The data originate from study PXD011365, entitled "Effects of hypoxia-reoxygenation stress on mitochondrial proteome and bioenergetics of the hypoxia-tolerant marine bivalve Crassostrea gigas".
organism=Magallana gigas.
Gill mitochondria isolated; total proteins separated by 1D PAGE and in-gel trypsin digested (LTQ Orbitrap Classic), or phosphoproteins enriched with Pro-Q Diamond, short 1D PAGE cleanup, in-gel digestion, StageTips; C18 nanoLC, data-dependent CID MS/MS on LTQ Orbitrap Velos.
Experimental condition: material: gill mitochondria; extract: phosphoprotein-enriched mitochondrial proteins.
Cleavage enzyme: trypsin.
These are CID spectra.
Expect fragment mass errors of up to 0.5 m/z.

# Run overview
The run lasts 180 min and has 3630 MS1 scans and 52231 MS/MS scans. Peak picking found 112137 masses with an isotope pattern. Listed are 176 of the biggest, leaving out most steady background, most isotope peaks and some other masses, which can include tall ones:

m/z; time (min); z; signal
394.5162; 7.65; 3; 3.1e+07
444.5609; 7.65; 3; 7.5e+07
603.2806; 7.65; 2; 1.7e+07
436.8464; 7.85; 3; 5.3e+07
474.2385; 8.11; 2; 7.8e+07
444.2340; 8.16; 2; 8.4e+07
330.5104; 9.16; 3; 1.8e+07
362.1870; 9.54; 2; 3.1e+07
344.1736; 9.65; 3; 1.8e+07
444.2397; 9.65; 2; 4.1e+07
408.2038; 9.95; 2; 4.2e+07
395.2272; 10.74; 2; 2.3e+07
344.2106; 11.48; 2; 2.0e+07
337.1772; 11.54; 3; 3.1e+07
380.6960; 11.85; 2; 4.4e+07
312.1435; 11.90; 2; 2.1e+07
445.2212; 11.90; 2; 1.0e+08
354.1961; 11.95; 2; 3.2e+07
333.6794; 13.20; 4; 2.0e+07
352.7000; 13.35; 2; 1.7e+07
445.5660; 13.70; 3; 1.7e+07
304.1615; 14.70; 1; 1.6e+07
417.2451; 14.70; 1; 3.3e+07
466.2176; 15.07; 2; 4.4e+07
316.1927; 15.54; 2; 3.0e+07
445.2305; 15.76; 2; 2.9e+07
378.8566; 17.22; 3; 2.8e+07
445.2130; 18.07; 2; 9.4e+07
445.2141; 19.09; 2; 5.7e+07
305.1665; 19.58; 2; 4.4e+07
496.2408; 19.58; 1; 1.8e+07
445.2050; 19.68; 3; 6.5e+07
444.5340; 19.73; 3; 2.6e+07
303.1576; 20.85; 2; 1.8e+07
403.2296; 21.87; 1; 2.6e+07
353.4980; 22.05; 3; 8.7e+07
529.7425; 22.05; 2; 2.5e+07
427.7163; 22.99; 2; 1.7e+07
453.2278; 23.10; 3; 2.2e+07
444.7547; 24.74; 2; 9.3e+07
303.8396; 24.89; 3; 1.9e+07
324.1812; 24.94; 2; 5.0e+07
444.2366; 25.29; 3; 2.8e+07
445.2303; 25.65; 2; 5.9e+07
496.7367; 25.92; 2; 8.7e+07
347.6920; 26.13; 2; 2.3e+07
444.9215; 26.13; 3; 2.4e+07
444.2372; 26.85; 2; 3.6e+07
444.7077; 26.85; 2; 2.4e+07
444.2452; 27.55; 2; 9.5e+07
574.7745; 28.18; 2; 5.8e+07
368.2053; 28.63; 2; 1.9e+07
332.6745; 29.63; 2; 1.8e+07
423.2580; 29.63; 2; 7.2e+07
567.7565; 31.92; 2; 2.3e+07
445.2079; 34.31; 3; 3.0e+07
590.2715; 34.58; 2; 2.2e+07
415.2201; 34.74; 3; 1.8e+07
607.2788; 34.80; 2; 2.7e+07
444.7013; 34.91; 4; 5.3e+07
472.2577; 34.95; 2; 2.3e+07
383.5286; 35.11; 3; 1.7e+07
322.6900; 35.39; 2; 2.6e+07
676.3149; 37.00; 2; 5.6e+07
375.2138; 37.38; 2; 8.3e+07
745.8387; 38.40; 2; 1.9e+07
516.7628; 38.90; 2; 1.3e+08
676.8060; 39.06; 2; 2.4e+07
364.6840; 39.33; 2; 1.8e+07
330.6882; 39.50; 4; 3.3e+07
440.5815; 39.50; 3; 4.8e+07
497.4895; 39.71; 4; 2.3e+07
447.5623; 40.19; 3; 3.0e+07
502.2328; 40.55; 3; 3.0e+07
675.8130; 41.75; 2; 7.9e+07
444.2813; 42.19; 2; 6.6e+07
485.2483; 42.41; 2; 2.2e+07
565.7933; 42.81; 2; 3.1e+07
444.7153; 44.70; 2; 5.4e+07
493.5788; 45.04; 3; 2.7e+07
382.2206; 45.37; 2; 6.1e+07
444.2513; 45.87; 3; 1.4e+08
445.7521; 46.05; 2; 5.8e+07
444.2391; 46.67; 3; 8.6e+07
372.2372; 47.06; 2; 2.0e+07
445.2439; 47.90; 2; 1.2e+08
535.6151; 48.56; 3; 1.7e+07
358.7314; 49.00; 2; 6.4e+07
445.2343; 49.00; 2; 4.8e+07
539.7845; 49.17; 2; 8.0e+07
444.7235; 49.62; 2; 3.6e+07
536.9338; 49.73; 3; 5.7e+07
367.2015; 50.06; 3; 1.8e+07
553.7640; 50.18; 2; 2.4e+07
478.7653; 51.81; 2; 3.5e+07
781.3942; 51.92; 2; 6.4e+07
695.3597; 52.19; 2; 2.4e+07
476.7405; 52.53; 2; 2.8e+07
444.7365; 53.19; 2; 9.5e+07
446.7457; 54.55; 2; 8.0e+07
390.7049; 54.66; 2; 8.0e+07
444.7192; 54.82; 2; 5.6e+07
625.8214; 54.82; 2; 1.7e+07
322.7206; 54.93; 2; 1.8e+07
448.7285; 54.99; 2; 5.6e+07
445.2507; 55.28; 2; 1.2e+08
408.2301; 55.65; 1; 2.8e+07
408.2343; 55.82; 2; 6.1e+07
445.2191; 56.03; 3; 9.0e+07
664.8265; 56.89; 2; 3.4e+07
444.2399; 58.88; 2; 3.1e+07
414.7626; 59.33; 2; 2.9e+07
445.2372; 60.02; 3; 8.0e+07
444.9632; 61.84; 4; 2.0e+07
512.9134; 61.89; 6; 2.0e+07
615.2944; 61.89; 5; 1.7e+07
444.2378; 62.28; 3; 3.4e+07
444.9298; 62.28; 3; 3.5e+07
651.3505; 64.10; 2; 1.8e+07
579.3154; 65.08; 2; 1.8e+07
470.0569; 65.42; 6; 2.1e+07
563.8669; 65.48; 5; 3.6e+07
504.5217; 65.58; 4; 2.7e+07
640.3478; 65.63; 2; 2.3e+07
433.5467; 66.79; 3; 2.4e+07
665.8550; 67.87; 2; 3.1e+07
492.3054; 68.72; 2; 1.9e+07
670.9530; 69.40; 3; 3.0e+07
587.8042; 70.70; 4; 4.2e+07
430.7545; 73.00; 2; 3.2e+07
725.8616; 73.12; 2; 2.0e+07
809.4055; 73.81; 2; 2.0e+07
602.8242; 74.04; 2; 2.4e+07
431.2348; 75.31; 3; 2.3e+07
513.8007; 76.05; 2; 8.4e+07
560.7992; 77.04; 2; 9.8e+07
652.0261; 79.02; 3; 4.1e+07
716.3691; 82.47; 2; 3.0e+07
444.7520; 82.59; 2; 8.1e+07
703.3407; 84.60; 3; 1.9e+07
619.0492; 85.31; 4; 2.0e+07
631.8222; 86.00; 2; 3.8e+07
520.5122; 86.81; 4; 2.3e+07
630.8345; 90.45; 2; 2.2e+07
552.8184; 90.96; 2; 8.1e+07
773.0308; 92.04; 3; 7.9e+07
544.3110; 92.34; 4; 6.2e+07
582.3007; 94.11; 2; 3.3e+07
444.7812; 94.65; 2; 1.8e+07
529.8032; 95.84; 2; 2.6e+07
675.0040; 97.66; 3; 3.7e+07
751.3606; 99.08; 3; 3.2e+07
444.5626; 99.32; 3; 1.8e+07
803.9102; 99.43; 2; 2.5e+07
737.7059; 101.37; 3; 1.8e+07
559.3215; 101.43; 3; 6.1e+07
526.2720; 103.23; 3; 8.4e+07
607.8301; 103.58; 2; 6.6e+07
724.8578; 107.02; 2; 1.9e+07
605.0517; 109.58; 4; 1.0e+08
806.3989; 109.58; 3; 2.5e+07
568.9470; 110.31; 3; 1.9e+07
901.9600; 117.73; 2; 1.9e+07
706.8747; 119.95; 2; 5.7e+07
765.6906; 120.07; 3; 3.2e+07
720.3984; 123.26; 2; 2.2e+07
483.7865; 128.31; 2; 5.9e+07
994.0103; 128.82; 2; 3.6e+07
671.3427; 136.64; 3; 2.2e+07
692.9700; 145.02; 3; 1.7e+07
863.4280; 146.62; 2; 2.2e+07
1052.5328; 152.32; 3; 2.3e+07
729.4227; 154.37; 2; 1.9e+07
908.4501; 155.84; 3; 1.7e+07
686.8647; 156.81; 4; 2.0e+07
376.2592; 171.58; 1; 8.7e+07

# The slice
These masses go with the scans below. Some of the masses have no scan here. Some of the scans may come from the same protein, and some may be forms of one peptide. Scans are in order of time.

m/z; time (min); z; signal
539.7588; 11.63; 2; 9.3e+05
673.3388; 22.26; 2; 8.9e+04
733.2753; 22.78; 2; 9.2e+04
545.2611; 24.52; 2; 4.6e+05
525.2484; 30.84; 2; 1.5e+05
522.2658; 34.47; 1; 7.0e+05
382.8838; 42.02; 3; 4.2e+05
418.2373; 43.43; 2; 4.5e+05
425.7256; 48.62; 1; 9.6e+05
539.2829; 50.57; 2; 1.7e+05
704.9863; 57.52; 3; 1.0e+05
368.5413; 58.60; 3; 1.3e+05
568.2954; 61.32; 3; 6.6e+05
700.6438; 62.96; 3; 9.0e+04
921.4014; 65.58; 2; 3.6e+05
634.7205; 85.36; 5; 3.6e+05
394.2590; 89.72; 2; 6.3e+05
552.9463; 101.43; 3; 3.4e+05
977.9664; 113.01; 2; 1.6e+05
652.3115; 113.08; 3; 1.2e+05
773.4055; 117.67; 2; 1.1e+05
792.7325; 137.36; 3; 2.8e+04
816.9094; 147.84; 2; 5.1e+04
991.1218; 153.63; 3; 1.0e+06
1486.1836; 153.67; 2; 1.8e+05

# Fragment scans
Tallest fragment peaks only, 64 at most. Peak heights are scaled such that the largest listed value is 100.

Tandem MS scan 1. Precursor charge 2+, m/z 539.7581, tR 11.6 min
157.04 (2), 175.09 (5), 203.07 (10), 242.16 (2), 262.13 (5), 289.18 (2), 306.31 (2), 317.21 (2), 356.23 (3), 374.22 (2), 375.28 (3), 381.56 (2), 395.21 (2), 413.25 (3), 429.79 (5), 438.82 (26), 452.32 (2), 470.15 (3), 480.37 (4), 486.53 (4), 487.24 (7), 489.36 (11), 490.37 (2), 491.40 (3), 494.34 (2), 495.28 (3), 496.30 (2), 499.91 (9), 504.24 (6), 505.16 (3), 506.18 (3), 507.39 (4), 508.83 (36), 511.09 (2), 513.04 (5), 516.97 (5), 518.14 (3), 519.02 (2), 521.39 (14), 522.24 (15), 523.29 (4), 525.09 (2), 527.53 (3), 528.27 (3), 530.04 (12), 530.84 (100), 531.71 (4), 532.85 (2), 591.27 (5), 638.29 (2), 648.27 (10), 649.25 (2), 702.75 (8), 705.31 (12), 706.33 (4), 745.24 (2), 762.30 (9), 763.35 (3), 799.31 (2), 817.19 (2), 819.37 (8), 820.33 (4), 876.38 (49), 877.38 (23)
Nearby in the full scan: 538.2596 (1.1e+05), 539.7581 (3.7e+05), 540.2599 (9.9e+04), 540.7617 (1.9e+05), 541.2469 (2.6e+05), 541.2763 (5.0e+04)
Ranked matches:
#1 TTGGGGGSELSR: 99%
From: Syntaxin-7 (A0A8W8P4F7, Magallana gigas)
Fragment ions: 262.13 [y2]; 375.28 [y3]; 504.24 [y4]; 591.27 [y5]; 648.27 [y6]; 705.31 [y7]; 762.30 [y8]; 819.37 [y9]; 876.38 [y10]; 438.82 [y10^2]; 489.36 [y11^2]; 203.07 [b2]; 317.21 [b4]; 157.04 [y1-18]; 487.24 [y4-17]; 242.16 [b3-18]; 356.23 [b5-18]; 413.25 [b6-18]; 470.15 [b7-18]; 799.31 [b10-18]; 289.18 [a4]; 530.84 [parent-18^2]; 649.25 [y6 iso1]; 706.33 [y7 iso1]; 763.35 [y8 iso1]; 820.33 [y9 iso1]; 877.38 [y10 iso1]

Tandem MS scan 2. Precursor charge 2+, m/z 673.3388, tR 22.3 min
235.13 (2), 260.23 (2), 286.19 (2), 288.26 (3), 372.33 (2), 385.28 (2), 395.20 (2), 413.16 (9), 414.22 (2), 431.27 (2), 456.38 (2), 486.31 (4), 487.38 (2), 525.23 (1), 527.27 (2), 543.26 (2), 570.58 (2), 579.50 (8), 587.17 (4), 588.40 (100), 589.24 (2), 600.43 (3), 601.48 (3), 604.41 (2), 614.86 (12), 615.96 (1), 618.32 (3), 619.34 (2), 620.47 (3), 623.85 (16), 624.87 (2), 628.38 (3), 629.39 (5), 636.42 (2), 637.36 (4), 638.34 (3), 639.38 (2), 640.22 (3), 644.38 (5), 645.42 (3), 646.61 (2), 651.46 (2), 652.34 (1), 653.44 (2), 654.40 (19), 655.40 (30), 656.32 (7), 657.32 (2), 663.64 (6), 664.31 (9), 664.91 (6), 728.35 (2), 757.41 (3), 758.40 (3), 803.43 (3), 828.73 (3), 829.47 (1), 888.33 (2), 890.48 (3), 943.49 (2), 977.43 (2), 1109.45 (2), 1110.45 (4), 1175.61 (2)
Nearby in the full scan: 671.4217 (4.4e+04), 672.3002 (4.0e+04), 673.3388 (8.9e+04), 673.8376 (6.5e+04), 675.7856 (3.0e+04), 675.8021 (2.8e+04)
Ranked matches:
#1 VAPTSSGQSQDLR: 99%
From: Cytoplasmic dynein 1 intermediate chain 2 (CGI_10010244, K1PPM3, Magallana gigas)
Fragment ions: 288.26 [y2]; 618.32 [y5]; 803.43 [y7]; 890.48 [y8]; 588.40 [y11^2]; 623.85 [y12^2]; 614.86 [y12-18^2]; 664.31 [parent-18^2]; 619.34 [y5 iso1]

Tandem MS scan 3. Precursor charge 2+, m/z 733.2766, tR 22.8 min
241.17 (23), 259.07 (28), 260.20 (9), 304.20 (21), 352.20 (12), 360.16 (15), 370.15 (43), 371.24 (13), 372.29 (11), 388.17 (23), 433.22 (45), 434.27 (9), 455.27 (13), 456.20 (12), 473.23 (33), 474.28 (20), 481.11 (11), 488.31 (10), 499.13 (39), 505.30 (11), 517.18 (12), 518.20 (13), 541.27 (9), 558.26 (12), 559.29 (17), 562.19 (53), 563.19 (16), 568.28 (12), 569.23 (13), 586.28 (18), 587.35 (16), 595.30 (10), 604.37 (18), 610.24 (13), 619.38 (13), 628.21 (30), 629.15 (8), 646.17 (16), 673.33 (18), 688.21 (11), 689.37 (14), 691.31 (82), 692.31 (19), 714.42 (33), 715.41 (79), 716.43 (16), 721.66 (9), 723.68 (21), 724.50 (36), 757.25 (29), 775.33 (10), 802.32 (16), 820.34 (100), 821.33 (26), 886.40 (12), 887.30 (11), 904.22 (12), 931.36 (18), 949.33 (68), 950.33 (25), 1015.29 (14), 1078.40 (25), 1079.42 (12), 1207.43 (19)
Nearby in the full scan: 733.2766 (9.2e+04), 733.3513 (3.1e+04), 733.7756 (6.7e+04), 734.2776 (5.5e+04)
Ranked matches:
#1 EEEEEEEEEER: 99%
From: Presenilin (A0A8W8IBT8, Magallana gigas)
Fragment ions: 304.20 [y2]; 433.22 [y3]; 562.19 [y4]; 691.31 [y5]; 820.34 [y6]; 949.33 [y7]; 1078.40 [y8]; 1207.43 [y9]; 604.37 [y9^2]; 259.07 [b2]; 388.17 [b3]; 517.18 [b4]; 646.17 [b5]; 775.33 [b6]; 904.22 [b7]; 802.32 [y6-18]; 931.36 [y7-18]; 241.17 [b2-18]; 370.15 [b3-18]; 499.13 [b4-18]; 628.21 [b5-18]; 757.25 [b6-18]; 1015.29 [b8-18]; 360.16 [a3]; 724.50 [parent-18^2]; 371.24 [b3-18 iso1]; 434.27 [y3 iso1]; 563.19 [y4 iso1]; 629.15 [b5-18 iso1]; 692.31 [y5 iso1]; 821.33 [y6 iso1]; 950.33 [y7 iso1]; 1079.42 [y8 iso1]

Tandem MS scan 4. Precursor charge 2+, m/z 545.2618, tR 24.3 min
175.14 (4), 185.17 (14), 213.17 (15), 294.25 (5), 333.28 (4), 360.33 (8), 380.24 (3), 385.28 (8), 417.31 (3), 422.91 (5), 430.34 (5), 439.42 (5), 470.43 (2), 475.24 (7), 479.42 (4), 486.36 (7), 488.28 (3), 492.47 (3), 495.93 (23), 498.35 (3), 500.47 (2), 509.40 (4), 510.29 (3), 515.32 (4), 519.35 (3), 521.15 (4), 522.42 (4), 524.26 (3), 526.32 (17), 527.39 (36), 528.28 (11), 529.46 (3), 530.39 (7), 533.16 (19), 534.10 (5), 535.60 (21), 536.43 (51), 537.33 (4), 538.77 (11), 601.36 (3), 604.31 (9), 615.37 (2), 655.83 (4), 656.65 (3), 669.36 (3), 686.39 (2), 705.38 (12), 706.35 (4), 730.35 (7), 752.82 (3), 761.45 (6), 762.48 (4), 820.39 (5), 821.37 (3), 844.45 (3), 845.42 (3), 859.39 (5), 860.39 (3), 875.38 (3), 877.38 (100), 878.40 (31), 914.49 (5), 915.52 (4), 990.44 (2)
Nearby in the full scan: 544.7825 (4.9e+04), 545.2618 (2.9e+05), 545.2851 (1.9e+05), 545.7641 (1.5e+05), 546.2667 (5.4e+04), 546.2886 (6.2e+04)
Ranked matches:
#1 VLGDTEN(deam)GQR: 99%
From: Presenilin (A0A8W8IBT8, Magallana gigas)
Fragment ions: 175.14 [y1]; 360.33 [y3]; 475.24 [y4]; 604.31 [y5]; 705.38 [y6]; 820.39 [y7]; 877.38 [y8]; 990.44 [y9]; 495.93 [y9^2]; 213.17 [b2]; 385.28 [b4]; 486.36 [b5]; 615.37 [b6]; 730.35 [b7]; 859.39 [y8-18]; 185.17 [a2]; 536.43 [parent-18^2]; 706.35 [y6 iso1]; 821.37 [y7 iso1]; 878.40 [y8 iso1]

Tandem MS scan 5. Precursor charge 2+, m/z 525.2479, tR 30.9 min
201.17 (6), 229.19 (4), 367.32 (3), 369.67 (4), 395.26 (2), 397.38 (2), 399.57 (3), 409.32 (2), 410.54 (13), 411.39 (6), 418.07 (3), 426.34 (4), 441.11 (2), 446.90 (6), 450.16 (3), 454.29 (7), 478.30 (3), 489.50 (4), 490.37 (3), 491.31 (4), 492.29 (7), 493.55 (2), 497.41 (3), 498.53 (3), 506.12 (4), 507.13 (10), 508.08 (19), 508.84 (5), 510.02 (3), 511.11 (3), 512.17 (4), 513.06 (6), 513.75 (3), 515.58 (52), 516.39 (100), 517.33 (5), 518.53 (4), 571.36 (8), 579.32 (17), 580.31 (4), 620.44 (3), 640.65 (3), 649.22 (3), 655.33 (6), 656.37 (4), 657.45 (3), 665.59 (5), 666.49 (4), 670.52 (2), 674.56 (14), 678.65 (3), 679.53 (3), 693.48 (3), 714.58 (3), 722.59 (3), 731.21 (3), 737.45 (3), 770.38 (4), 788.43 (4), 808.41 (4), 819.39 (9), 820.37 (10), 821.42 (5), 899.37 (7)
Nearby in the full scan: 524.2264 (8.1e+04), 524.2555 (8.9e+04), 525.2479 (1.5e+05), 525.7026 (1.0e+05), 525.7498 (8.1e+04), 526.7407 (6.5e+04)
Ranked matches: no peptide assigned

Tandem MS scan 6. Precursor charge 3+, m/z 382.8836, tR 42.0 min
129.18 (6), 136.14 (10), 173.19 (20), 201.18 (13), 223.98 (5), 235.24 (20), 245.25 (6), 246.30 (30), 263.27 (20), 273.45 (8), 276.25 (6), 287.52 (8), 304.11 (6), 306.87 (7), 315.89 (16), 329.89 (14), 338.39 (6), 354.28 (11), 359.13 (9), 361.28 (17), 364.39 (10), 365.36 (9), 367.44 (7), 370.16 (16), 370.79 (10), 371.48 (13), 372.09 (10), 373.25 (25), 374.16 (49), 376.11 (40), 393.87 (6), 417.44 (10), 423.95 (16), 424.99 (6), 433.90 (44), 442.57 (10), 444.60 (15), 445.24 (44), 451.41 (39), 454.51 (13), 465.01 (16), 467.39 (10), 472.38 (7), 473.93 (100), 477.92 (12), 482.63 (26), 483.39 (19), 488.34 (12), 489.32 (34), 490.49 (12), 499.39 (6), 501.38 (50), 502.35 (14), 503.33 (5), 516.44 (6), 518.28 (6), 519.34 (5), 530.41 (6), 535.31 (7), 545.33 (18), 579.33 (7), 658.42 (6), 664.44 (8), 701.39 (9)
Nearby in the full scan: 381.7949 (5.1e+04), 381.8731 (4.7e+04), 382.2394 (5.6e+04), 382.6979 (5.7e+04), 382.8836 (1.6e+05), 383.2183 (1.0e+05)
Ranked matches:
#1 SLKSELQDVK: 99%
From: Mitochondria-eating protein C-terminal domain-containing protein (A0A8W8KSA7, Magallana gigas)
Fragment ions: 246.30 [y2]; 361.28 [y3]; 489.32 [y4]; 245.25 [y4^2]; 473.93 [y8^2]; 530.41 [y9^2]; 201.18 [b2]; 545.33 [b5]; 273.45 [b5^2]; 658.42 [b6]; 329.89 [b6^2]; 393.87 [b7^2]; 451.41 [b8^2]; 129.18 [y1-18]; 472.38 [y4-17]; 173.19 [a2]; 490.49 [y4 iso1]

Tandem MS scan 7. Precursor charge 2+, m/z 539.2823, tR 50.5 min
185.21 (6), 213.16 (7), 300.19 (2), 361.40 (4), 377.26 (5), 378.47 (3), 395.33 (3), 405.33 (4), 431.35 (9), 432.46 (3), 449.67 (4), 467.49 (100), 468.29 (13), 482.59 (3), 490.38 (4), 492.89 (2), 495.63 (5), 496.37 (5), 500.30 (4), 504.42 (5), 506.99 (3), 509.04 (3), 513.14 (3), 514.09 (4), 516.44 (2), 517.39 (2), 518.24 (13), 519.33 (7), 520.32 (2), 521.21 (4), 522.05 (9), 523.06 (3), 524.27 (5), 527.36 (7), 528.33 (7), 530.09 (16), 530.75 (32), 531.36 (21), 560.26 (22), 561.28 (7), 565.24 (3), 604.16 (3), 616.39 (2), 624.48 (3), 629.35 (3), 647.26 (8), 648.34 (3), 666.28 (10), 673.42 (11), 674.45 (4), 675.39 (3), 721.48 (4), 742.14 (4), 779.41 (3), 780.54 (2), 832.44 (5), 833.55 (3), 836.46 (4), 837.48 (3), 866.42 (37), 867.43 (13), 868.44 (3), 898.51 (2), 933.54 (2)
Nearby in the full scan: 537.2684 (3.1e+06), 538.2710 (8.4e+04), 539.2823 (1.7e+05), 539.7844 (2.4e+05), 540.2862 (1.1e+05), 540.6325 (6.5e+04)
Ranked matches:
#1 SGPYLEGNLK: 99%
From: Uncharacterized protein (CGI_10004099, K1QI52, Magallana gigas)
Fragment ions: 431.35 [y4]; 560.26 [y5]; 673.42 [y6]; 836.46 [y7]; 933.54 [y8]; 467.49 [y8^2]; 518.24 [b5]; 647.26 [b6]; 500.30 [b5-18]; 629.35 [b6-18]; 377.26 [a4]; 530.75 [parent-18^2]; 432.46 [y4 iso1]; 561.28 [y5 iso1]; 648.34 [b6 iso1]; 674.45 [y6 iso1]

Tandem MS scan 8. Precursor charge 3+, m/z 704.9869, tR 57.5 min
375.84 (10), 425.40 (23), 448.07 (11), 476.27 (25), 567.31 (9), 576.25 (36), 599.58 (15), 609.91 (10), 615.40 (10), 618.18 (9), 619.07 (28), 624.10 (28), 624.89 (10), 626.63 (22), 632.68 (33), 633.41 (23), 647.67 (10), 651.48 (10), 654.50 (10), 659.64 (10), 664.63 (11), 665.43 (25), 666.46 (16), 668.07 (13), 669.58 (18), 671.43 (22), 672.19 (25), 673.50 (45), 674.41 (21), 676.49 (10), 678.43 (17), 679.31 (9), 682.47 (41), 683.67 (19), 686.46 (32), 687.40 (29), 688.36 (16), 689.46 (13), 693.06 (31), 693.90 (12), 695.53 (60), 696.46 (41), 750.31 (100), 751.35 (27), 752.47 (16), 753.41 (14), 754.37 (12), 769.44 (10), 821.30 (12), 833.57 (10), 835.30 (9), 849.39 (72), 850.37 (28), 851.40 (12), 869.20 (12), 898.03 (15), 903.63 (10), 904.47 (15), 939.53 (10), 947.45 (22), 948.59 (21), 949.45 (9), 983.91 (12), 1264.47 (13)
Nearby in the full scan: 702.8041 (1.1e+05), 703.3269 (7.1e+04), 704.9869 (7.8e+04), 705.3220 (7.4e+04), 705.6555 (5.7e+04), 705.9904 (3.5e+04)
Ranked matches:
#1 EKNNNYSADDIVC(pam)QETAK: 40%
#2 something unlisted: 60%
From: Mitochondria-eating protein C-terminal domain-containing protein (A0A8W8KSA7, Magallana gigas), if the peptide is right
Fragment ions: 448.07 [y4]; 576.25 [y5]; 750.31 [y6]; 375.84 [y6^2]; 849.39 [y7]; 1264.47 [b11]; 682.47 [b12^2]; 769.44 [b13^2]; 833.57 [b14^2]; 898.03 [b15^2]; 567.31 [b10-18^2]; 673.50 [b12-18^2]; 632.68 [b11^2 or y11^2]; 751.35 [y6 iso1]

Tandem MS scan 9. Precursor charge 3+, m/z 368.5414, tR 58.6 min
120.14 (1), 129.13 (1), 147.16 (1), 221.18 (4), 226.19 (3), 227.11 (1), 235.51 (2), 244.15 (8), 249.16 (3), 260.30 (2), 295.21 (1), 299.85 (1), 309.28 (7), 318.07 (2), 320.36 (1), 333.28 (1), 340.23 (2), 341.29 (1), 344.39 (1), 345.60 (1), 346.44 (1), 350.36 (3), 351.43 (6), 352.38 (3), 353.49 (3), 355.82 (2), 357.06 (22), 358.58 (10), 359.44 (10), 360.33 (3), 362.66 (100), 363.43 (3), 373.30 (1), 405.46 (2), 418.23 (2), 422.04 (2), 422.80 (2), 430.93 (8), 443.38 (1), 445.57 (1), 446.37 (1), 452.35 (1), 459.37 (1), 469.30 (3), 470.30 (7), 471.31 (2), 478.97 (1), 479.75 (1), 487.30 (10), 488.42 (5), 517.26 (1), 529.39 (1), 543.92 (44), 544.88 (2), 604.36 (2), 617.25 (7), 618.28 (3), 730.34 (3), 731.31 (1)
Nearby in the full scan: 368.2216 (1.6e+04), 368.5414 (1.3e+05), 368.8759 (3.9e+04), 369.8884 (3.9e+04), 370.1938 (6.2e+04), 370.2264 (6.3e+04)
Ranked matches:
#1 QDDKFLLPK: 99%
From: Insulin-degrading enzyme (A0A8W8IQI0, Magallana gigas)
Fragment ions: 357.06 [y3]; 487.30 [b4]; 340.23 [y3-17]; 730.34 [b6-17]; 362.66 [parent-18^3]; 731.31 [b6-17 iso1]

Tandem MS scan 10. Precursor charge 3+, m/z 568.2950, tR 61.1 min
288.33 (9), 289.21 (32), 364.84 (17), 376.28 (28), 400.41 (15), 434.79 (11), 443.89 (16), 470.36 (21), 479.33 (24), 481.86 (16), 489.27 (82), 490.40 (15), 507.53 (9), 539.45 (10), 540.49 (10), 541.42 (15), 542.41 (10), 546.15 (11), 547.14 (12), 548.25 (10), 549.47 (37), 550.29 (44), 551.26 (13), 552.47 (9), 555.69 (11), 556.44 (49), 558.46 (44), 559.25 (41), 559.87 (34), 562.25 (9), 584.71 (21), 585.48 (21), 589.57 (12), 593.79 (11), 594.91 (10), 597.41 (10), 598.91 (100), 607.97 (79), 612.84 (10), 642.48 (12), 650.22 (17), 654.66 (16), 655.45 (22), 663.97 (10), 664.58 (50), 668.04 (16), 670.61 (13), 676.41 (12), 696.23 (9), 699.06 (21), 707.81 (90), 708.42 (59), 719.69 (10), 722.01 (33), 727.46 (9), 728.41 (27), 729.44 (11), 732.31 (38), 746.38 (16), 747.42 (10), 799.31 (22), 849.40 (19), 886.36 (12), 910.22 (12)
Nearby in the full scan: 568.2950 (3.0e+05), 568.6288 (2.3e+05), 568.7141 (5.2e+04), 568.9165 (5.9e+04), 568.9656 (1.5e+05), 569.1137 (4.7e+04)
Ranked matches:
#1 SDRPELTSAGTVISGGR: 99%
From: Electron transfer flavoprotein subunit alpha (A0A8W8HS69, Magallana gigas)
Fragment ions: 289.21 [y3]; 376.28 [y4]; 489.27 [y5]; 746.38 [y8]; 559.87 [y12^2]; 479.33 [b9^2]; 558.46 [b11^2]; 607.97 [b12^2]; 664.58 [b13^2]; 707.81 [b14^2]; 549.47 [b11-18^2]; 598.91 [b12-18^2]; 400.41 [b7^2 or y9-18^2]; 443.89 [b8^2 or y10-18^2]; 490.40 [y5 iso1]; 747.42 [y8 iso1]

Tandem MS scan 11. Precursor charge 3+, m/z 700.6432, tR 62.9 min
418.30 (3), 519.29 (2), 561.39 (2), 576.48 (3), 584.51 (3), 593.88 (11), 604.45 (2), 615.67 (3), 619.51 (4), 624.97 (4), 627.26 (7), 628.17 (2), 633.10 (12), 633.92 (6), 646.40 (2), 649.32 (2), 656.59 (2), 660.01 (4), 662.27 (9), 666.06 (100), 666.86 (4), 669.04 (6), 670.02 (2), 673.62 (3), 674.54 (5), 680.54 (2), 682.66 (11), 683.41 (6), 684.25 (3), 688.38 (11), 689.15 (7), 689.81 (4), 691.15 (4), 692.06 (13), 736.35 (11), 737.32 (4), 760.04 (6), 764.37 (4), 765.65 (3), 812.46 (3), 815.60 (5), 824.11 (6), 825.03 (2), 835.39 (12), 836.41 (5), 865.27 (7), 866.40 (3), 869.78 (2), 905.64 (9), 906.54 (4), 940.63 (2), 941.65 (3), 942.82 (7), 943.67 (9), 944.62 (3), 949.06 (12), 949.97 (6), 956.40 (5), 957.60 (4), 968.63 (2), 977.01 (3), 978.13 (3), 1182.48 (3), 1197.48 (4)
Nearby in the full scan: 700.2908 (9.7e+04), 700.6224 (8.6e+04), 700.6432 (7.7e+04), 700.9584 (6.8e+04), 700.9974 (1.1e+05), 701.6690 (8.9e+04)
Ranked matches:
#1 EKNNN(deam)YSADDIVC(cam)QETAK: 35%
#2 EKN(deam)NNYSADDIVC(cam)QETAK: 30%
#3 EKNN(deam)NYSADDIVC(cam)QETAK: 30%
From: Mitochondria-eating protein C-terminal domain-containing protein (A0A8W8KSA7, Magallana gigas)
Fragment ions for the leading candidate: 736.35 [y6]; 835.39 [y7]; 764.37 [b6]; 633.10 [b11^2]; 682.66 [b12^2]; 737.32 [y6 iso1]; 836.41 [y7 iso1]

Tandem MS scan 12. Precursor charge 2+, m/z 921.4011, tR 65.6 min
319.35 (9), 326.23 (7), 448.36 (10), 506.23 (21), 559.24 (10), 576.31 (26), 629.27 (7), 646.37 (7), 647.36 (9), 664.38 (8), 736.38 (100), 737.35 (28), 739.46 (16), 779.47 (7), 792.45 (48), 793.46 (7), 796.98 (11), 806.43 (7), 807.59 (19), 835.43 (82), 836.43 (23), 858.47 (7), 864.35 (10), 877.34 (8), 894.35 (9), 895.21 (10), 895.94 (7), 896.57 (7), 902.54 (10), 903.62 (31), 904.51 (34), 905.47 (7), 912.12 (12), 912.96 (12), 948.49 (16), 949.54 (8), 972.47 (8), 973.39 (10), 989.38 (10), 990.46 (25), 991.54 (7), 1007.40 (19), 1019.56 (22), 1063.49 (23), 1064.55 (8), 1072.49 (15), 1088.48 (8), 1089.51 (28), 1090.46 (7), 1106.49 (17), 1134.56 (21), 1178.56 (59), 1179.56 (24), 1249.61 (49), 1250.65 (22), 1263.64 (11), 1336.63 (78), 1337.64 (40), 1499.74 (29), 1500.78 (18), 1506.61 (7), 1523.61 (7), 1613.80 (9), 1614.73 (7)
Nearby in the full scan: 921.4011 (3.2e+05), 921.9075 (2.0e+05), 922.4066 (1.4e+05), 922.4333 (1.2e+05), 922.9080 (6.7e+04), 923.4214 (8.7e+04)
Ranked matches:
#1 NNNYSADDIVC(cam)QETAK: 99%
From: Mitochondria-eating protein C-terminal domain-containing protein (A0A8W8KSA7, Magallana gigas)
Fragment ions: 319.35 [y3]; 448.36 [y4]; 576.31 [y5]; 736.38 [y6]; 835.43 [y7]; 948.49 [y8]; 1063.49 [y9]; 1178.56 [y10]; 1249.61 [y11]; 1336.63 [y12]; 1499.74 [y13]; 1613.80 [y14]; 807.59 [y14^2]; 864.35 [y15^2]; 506.23 [b4]; 664.38 [b6]; 779.47 [b7]; 894.35 [b8]; 1007.40 [b9]; 1106.49 [b10]; 1523.61 [b13]; 559.24 [y5-17]; 326.23 [b3-17]; 646.37 [b6-18]; 647.36 [b6-17]; 877.34 [b8-17]; 989.38 [b9-18]; 990.46 [b9-17]; 1088.48 [b10-18]; 1089.51 [b10-17]; 1506.61 [b13-17]; 737.35 [y6 iso1]; 836.43 [y7 iso1]; 949.54 [y8 iso1]; 991.54 [b9-17 iso1]; 1064.55 [y9 iso1]; 1090.46 [b10-17 iso1]; 1179.56 [y10 iso1]; 1250.65 [y11 iso1]; 1337.64 [y12 iso1]; 1500.78 [y13 iso1]; 1614.73 [y14 iso1]

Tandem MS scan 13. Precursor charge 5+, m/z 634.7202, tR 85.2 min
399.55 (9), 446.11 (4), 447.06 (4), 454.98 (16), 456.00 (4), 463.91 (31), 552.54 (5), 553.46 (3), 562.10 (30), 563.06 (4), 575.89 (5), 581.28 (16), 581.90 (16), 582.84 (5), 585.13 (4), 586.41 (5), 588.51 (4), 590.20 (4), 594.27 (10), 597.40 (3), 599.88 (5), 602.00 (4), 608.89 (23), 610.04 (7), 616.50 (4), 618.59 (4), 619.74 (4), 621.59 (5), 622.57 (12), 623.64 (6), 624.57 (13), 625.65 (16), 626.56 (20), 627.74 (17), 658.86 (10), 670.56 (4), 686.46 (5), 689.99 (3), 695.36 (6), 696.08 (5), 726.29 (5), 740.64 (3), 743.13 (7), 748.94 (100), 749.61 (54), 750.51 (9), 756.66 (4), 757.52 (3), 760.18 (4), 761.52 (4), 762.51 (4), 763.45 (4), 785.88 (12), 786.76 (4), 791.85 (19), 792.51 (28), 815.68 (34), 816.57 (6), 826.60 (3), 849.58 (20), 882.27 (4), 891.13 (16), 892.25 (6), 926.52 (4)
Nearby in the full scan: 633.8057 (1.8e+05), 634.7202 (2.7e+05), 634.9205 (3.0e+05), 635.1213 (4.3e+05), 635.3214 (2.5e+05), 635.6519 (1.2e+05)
Ranked matches:
#1 KKPEAATAEPDRVEEELDGGFLEERPTR: 90%
From: Presenilin (A0A8W8IBT8, Magallana gigas)
Fragment ions: 581.28 [y10^2]; 748.94 [y19^3]; 791.85 [y20^3]; 815.68 [y21^3]; 726.29 [b7]; 399.55 [b8^2]; 926.52 [b9]; 463.91 [b9^2]; 891.13 [b16^2]

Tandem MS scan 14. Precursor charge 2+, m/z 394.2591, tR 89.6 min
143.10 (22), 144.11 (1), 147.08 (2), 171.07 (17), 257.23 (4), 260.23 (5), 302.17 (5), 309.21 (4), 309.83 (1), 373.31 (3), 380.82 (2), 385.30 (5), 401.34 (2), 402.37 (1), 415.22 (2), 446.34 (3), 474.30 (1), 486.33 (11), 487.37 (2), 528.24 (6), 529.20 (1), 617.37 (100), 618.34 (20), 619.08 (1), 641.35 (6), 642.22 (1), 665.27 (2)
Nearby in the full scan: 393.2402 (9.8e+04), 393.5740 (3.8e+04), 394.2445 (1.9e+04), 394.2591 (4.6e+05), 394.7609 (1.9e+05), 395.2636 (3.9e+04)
Ranked matches:
#1 GIMILLK: 99%
From: Mitochondria-eating protein C-terminal domain-containing protein (A0A8W8KSA7, Magallana gigas)
Fragment ions: 147.08 [y1]; 260.23 [y2]; 373.31 [y3]; 486.33 [y4]; 617.37 [y5]; 309.21 [y5^2]; 171.07 [b2]; 302.17 [b3]; 415.22 [b4]; 528.24 [b5]; 641.35 [b6]; 143.10 [a2]; 385.30 [parent-18^2]; 487.37 [y4 iso1]; 529.20 [b5 iso1]; 618.34 [y5 iso1]; 642.22 [b6 iso1]

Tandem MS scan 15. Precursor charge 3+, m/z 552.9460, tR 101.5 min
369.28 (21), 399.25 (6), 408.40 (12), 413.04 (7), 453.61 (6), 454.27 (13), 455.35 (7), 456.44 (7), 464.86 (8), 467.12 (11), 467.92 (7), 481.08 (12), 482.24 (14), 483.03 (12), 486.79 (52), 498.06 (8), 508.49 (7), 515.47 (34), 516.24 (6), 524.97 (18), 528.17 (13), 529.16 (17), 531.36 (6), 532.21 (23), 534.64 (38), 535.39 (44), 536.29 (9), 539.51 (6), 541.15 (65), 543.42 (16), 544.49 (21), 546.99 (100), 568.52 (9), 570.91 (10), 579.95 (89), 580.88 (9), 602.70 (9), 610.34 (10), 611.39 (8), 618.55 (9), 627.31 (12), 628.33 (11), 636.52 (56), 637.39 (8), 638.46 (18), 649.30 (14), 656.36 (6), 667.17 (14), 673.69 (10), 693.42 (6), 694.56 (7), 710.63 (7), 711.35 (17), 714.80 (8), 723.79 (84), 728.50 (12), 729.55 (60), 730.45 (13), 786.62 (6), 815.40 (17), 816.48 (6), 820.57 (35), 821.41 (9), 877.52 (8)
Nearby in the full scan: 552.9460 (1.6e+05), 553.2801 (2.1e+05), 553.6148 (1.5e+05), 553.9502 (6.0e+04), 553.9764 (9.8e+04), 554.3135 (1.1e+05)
Ranked matches:
#1 QAWLETLSTVEDHK: 99%
From: Large ribosomal subunit protein uL4m (A0A8W8HZB5, Magallana gigas)
Fragment ions: 399.25 [y3]; 528.17 [y4]; 627.31 [y5]; 728.50 [y6]; 815.40 [y7]; 408.40 [y7^2]; 464.86 [y8^2]; 515.47 [y9^2]; 579.95 [y10^2]; 636.52 [y11^2]; 729.55 [y12^2]; 486.79 [y12^3]; 482.24 [b4-17]; 610.34 [b5-18 or y5-17]; 711.35 [b6-18 or y6-17]; 546.99 [parent-18^3]; 816.48 [y7 iso1]

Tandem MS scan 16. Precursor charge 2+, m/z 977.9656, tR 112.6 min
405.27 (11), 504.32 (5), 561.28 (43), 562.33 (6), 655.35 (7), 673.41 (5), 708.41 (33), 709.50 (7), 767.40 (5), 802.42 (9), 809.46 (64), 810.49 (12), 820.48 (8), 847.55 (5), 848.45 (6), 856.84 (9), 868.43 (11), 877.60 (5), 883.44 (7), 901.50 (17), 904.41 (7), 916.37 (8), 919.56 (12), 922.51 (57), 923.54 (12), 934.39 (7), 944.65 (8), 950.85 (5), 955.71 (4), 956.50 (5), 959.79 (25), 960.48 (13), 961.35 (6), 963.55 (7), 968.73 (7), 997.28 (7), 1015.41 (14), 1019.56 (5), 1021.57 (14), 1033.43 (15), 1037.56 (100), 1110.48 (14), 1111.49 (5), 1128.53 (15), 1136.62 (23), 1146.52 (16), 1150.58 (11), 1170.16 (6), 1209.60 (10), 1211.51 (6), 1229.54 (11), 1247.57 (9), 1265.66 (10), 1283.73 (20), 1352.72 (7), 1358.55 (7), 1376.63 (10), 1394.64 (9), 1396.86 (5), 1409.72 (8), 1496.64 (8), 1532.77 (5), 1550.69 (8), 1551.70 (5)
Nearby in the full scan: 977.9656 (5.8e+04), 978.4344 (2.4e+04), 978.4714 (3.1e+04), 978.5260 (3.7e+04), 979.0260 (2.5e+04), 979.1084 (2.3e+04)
Ranked matches:
#1 ELTDSGSDEVLTFGVTER: 99%
From: Mitochondria-eating protein C-terminal domain-containing protein (A0A8W8KSA7, Magallana gigas)
Fragment ions: 405.27 [y3]; 504.32 [y4]; 561.28 [y5]; 708.41 [y6]; 809.46 [y7]; 922.51 [y8]; 1021.57 [y9]; 1150.58 [y10]; 1265.66 [y11]; 1352.72 [y12]; 1409.72 [y13]; 1496.64 [y14]; 856.84 [y16^2]; 934.39 [b9]; 1033.43 [b10]; 1146.52 [b11]; 1247.57 [b12]; 1394.64 [b13]; 1550.69 [b15]; 916.37 [b9-18]; 1015.41 [b10-18]; 1128.53 [b11-18]; 1229.54 [b12-18]; 1376.63 [b13-18]; 1532.77 [b15-18]; 562.33 [y5 iso1]; 709.50 [y6 iso1]; 810.49 [y7 iso1]; 923.54 [y8 iso1]; 1551.70 [b15 iso1]

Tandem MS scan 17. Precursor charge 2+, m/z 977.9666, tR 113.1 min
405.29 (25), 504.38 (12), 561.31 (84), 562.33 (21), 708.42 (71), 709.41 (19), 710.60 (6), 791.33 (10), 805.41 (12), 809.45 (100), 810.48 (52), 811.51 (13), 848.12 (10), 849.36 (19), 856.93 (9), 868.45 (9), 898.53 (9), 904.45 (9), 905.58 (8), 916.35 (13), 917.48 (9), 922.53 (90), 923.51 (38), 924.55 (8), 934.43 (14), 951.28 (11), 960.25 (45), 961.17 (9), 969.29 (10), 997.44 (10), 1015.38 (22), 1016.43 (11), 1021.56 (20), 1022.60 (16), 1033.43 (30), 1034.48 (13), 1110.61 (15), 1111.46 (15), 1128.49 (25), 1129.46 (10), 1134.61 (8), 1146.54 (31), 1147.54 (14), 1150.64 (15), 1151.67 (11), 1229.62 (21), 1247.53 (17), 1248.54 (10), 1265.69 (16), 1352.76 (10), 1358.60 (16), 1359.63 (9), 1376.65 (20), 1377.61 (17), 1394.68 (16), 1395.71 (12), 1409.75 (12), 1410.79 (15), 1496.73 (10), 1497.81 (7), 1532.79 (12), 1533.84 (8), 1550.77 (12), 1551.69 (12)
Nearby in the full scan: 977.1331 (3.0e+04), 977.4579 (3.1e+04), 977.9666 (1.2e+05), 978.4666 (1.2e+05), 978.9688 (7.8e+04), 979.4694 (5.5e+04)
Same precursor as scan 16 and at about the same time. Shared peaks include that scan's y8, y9, y10, y11, y12, y13, y14 and y16^2.
Ranked matches:
#1 ELTDSGSDEVLTFGVTER: 99%
From: Mitochondria-eating protein C-terminal domain-containing protein (A0A8W8KSA7, Magallana gigas)
Fragment ions: 405.29 [y3]; 504.38 [y4]; 561.31 [y5]; 708.42 [y6]; 809.45 [y7]; 922.53 [y8]; 1021.56 [y9]; 1150.64 [y10]; 1265.69 [y11]; 1352.76 [y12]; 1409.75 [y13]; 1496.73 [y14]; 856.93 [y16^2]; 805.41 [b8]; 934.43 [b9]; 1033.43 [b10]; 1146.54 [b11]; 1247.53 [b12]; 1394.68 [b13]; 1550.77 [b15]; 916.35 [b9-18]; 1015.38 [b10-18]; 1128.49 [b11-18]; 1229.62 [b12-18]; 1376.65 [b13-18]; 1532.79 [b15-18]; 904.45 [y8-18 or y17-18^2]; 562.33 [y5 iso1]; 709.41 [y6 iso1]; 810.48 [y7 iso1]; 917.48 [b9-18 iso1]; 923.51 [y8 iso1]; 1016.43 [b10-18 iso1]; 1022.60 [y9 iso1]; 1034.48 [b10 iso1]; 1129.46 [b11-18 iso1]; 1147.54 [b11 iso1]; 1151.67 [y10 iso1]; 1248.54 [b12 iso1]; 1377.61 [b13-18 iso1]; 1395.71 [b13 iso1]; 1497.81 [y14 iso1]; 1533.84 [b15-18 iso1]; 1551.69 [b15 iso1]

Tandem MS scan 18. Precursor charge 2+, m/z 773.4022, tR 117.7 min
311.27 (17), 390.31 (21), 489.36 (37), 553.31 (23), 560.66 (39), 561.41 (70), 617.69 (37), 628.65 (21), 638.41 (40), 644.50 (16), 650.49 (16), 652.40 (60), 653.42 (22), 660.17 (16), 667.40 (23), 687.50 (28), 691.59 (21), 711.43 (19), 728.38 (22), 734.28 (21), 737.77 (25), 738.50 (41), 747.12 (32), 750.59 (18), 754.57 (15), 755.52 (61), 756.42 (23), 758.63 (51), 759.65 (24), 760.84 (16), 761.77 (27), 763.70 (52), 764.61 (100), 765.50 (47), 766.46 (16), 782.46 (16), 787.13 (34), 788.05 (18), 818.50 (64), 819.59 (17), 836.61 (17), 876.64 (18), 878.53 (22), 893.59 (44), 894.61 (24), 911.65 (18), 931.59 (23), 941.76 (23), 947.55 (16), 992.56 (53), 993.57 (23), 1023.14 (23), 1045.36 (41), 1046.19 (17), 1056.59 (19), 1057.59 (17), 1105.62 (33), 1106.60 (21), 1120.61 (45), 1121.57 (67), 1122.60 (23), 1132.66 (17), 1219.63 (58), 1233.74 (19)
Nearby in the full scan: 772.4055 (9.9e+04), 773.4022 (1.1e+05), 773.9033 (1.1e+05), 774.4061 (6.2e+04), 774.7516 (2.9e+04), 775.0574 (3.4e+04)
Ranked matches:
#1 YYSSNIMSLAVLGK: 99%
From: Insulin-degrading enzyme (A0A8W8IQI0, Magallana gigas)
Fragment ions: 687.50 [y7]; 818.50 [y8]; 931.59 [y9]; 1045.36 [y10]; 1132.66 [y11]; 1219.63 [y12]; 728.38 [b6]; 711.43 [b6-17]; 764.61 [parent-18^2]; 819.59 [y8 iso1]; 1046.19 [y10 iso1]

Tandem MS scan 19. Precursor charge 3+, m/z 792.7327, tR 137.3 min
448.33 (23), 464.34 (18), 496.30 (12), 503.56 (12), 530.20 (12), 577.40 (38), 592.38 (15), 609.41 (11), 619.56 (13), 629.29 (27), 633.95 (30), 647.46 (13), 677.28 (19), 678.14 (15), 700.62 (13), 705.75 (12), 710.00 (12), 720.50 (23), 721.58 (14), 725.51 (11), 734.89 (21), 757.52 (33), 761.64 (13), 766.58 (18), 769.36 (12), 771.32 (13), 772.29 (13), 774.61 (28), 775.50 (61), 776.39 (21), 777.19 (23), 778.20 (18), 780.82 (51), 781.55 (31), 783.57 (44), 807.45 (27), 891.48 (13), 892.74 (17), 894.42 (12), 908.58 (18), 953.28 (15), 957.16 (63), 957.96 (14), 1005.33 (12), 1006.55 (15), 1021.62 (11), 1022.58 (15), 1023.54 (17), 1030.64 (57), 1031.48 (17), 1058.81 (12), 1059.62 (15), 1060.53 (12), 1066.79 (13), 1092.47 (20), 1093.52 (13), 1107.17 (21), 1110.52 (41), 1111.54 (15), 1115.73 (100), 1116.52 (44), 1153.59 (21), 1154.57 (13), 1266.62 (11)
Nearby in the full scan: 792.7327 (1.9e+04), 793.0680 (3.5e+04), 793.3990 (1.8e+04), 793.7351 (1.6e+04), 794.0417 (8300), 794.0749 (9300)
Ranked matches:
#1 VVAGHNEALDFISDTSQQFGLK: 99%
From: Malonyl CoA-acyl carrier protein transacylase, mitochondrial (CGI_10022276, K1QMS7, Magallana gigas)
Fragment ions: 464.34 [y4]; 592.38 [y5]; 720.50 [y6]; 807.45 [y7]; 908.58 [y8]; 1023.54 [y9]; 1110.52 [y10]; 1006.55 [b10]; 1153.59 [b11]; 577.40 [b11^2]; 1266.62 [b12]; 633.95 [b12^2]; 1030.64 [b19^2]; 1115.73 [b21^2]; 1021.62 [b19-18^2]; 891.48 [b9 or y8-17]; 957.16 [y17^2 or b18^2]; 721.58 [y6 iso1]; 1111.54 [y10 iso1]; 1154.57 [b11 iso1]

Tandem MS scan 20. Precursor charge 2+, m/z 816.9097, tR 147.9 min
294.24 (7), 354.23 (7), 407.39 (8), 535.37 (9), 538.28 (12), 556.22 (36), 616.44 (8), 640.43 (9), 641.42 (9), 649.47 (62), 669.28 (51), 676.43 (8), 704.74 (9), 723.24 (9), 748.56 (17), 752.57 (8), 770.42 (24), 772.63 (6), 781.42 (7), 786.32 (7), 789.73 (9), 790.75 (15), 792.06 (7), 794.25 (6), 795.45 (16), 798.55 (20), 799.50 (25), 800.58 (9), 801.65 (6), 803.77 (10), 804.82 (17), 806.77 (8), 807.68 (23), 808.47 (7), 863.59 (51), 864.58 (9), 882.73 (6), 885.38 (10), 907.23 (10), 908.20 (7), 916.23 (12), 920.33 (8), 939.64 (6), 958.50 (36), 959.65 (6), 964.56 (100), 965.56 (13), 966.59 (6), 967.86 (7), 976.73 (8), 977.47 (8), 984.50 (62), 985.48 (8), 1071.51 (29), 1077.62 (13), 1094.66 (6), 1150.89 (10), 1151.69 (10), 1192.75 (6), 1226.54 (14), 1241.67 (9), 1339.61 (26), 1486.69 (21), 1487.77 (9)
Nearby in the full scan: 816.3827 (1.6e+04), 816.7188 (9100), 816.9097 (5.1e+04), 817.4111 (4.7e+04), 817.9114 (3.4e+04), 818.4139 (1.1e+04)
Ranked matches:
#1 (pyro)-QLESDITDVNQIFK: 99%
From: Syntaxin-7 (A0A8W8P4F7, Magallana gigas)
Fragment ions: 294.24 [y2]; 407.39 [y3]; 535.37 [y4]; 649.47 [y5]; 748.56 [y6]; 863.59 [y7]; 964.56 [y8]; 1077.62 [y9]; 1192.75 [y10]; 640.43 [y11^2]; 354.23 [b3]; 556.22 [b5]; 669.28 [b6]; 770.42 [b7]; 885.38 [b8]; 984.50 [b9]; 1226.54 [b11]; 1339.61 [b12]; 1486.69 [b13]; 538.28 [b5-18]; 864.58 [y7 iso1]; 965.56 [y8 iso1]; 985.48 [b9 iso1]; 1487.77 [b13 iso1]

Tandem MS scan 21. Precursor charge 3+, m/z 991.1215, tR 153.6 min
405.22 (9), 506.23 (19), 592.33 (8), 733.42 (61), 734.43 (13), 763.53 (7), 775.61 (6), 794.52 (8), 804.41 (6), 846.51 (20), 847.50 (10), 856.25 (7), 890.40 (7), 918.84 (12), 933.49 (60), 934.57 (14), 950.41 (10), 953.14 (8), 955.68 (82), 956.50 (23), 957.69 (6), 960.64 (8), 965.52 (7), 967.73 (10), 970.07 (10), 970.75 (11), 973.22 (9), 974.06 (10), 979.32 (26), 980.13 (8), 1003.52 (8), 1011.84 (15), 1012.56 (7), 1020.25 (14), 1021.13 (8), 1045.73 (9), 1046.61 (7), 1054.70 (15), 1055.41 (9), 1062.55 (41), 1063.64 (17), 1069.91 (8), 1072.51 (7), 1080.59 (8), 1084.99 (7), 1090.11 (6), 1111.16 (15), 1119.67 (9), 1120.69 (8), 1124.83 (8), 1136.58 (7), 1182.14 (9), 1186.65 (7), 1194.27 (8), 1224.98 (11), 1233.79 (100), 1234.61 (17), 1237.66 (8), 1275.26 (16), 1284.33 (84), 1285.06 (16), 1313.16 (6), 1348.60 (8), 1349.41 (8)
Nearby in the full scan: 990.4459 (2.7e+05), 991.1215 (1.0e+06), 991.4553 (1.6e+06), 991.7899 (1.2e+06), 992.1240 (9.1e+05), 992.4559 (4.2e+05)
Ranked matches:
#1 VSELYDNEWTNAMENLESLNITEEK: 90%
From: Mitochondria-eating protein C-terminal domain-containing protein (A0A8W8KSA7, Magallana gigas)
Fragment ions: 405.22 [y3]; 506.23 [y4]; 733.42 [y6]; 846.51 [y7]; 933.49 [y8]; 1062.55 [y9]; 775.61 [y13^2]; 918.84 [y16^2]; 1011.84 [y17^2]; 592.33 [b5]; 950.41 [b8]; 1136.58 [b9]; 1237.66 [b10]; 955.68 [b16^2]; 1020.25 [b17^2]; 1233.79 [b21^2]; 1284.33 [b22^2]; 1348.60 [b23^2]; 804.41 [b7-17]; 1054.70 [b18-18^2]; 1111.16 [b19-18^2]; 1275.26 [b22-18^2]; 734.43 [y6 iso1]; 847.50 [y7 iso1]; 934.57 [y8 iso1]

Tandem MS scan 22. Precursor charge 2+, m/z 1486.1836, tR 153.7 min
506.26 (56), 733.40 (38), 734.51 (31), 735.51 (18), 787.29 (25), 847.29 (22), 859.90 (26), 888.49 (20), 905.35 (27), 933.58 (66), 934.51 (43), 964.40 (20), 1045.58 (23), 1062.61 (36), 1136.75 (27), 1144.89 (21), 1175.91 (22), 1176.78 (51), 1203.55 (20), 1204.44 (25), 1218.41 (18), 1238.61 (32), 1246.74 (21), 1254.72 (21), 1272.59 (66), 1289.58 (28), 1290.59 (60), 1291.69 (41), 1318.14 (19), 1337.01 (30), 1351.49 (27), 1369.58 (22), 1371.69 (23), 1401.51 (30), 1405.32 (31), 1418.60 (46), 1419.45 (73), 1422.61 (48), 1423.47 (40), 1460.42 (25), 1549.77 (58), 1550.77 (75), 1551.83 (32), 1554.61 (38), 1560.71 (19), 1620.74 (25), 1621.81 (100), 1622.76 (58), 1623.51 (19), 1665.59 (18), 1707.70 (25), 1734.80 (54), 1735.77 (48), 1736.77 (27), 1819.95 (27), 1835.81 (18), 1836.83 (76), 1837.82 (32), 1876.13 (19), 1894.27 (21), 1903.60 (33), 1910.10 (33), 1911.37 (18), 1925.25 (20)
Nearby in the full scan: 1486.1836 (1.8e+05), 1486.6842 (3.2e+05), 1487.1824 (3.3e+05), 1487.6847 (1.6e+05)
Same neutral mass as scan 21, in a different charge state and at about the same time. The peaks in common include scan 21's y4, y6, y8 and y9.
Ranked matches:
#1 VSELYDNEWTNAMENLESLNITEEK: 90%
From: Mitochondria-eating protein C-terminal domain-containing protein (A0A8W8KSA7, Magallana gigas)
Fragment ions: 506.26 [y4]; 733.40 [y6]; 933.58 [y8]; 1062.61 [y9]; 1289.58 [y11]; 1418.60 [y12]; 1549.77 [y13]; 1620.74 [y14]; 1734.80 [y15]; 1835.81 [y16]; 1351.49 [b11]; 1422.61 [b12]; 1045.58 [y9-17]; 934.51 [y8 iso1]; 1423.47 [b12 iso1]; 1735.77 [y15 iso1]

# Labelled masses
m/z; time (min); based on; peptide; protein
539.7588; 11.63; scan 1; TTGGGGGSELSR; Syntaxin-7 (A0A8W8P4F7)
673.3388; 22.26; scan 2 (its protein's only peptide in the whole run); VAPTSSGQSQDLR; Cytoplasmic dynein 1 intermediate chain 2 (K1PPM3) (rests on one peptide)
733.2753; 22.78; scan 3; EEEEEEEEEER; Presenilin (A0A8W8IBT8)
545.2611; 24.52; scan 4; VLGDTEN(deam)GQR; Presenilin (A0A8W8IBT8)
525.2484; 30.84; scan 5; unassigned; -
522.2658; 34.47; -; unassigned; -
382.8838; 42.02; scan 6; SLKSELQDVK; Mitochondria-eating protein C-terminal domain-containing protein (A0A8W8KSA7)
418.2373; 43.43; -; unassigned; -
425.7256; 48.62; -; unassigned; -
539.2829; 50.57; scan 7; SGPYLEGNLK; Uncharacterized protein (K1QI52)
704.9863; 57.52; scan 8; EKNNNYSADDIVC(pam)QETAK (only a guess); Mitochondria-eating protein C-terminal domain-containing protein (A0A8W8KSA7), if the peptide is right
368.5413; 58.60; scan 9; QDDKFLLPK; Insulin-degrading enzyme (A0A8W8IQI0)
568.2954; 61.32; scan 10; SDRPELTSAGTVISGGR; Electron transfer flavoprotein subunit alpha (A0A8W8HS69)
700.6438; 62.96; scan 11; EKNNN(deam)YSADDIVC(cam)QETAK (site uncertain); Mitochondria-eating protein C-terminal domain-containing protein (A0A8W8KSA7)
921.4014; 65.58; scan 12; NNNYSADDIVC(cam)QETAK; Mitochondria-eating protein C-terminal domain-containing protein (A0A8W8KSA7)
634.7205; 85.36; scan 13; KKPEAATAEPDRVEEELDGGFLEERPTR; Presenilin (A0A8W8IBT8)
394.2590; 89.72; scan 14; GIMILLK; Mitochondria-eating protein C-terminal domain-containing protein (A0A8W8KSA7)
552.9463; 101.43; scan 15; QAWLETLSTVEDHK; Large ribosomal subunit protein uL4m (A0A8W8HZB5)
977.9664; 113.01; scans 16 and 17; ELTDSGSDEVLTFGVTER; Mitochondria-eating protein C-terminal domain-containing protein (A0A8W8KSA7)
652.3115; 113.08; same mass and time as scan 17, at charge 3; ELTDSGSDEVLTFGVTER; Mitochondria-eating protein C-terminal domain-containing protein (A0A8W8KSA7)
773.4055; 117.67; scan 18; YYSSNIMSLAVLGK; Insulin-degrading enzyme (A0A8W8IQI0)
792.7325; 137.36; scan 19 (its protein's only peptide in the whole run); VVAGHNEALDFISDTSQQFGLK; Malonyl CoA-acyl carrier protein transacylase, mitochondrial (K1QMS7) (rests on one peptide)
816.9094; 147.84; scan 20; (pyro)-QLESDITDVNQIFK; Syntaxin-7 (A0A8W8P4F7)
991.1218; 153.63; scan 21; VSELYDNEWTNAMENLESLNITEEK; Mitochondria-eating protein C-terminal domain-containing protein (A0A8W8KSA7)
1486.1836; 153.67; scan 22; VSELYDNEWTNAMENLESLNITEEK; Mitochondria-eating protein C-terminal domain-containing protein (A0A8W8KSA7)

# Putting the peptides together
- Scans 1 and 20: 2 peptides of Syntaxin-7 (A0A8W8P4F7, Magallana gigas). These scans cover residues 23-34 and 197-210 of its 286 residues.
- Scans 3, 4 and 13: 3 peptides of Presenilin (A0A8W8IBT8, Magallana gigas). These scans cover residues 327-354, 372-381 and 391-401 of its 489 residues.
- Scans 6, 11, 12, 14, 16, 17, 21 and 22: 6 peptides of Mitochondria-eating protein C-terminal domain-containing protein (A0A8W8KSA7, Magallana gigas). These scans cover residues 31-48, 56-73, 145-154 and 396-427 of its 773 residues. Scan 8 may belong here too.
- Scans 9 and 18: 2 peptides of Insulin-degrading enzyme (A0A8W8IQI0, Magallana gigas). These scans cover residues 248-261 and 563-571 of its 1021 residues.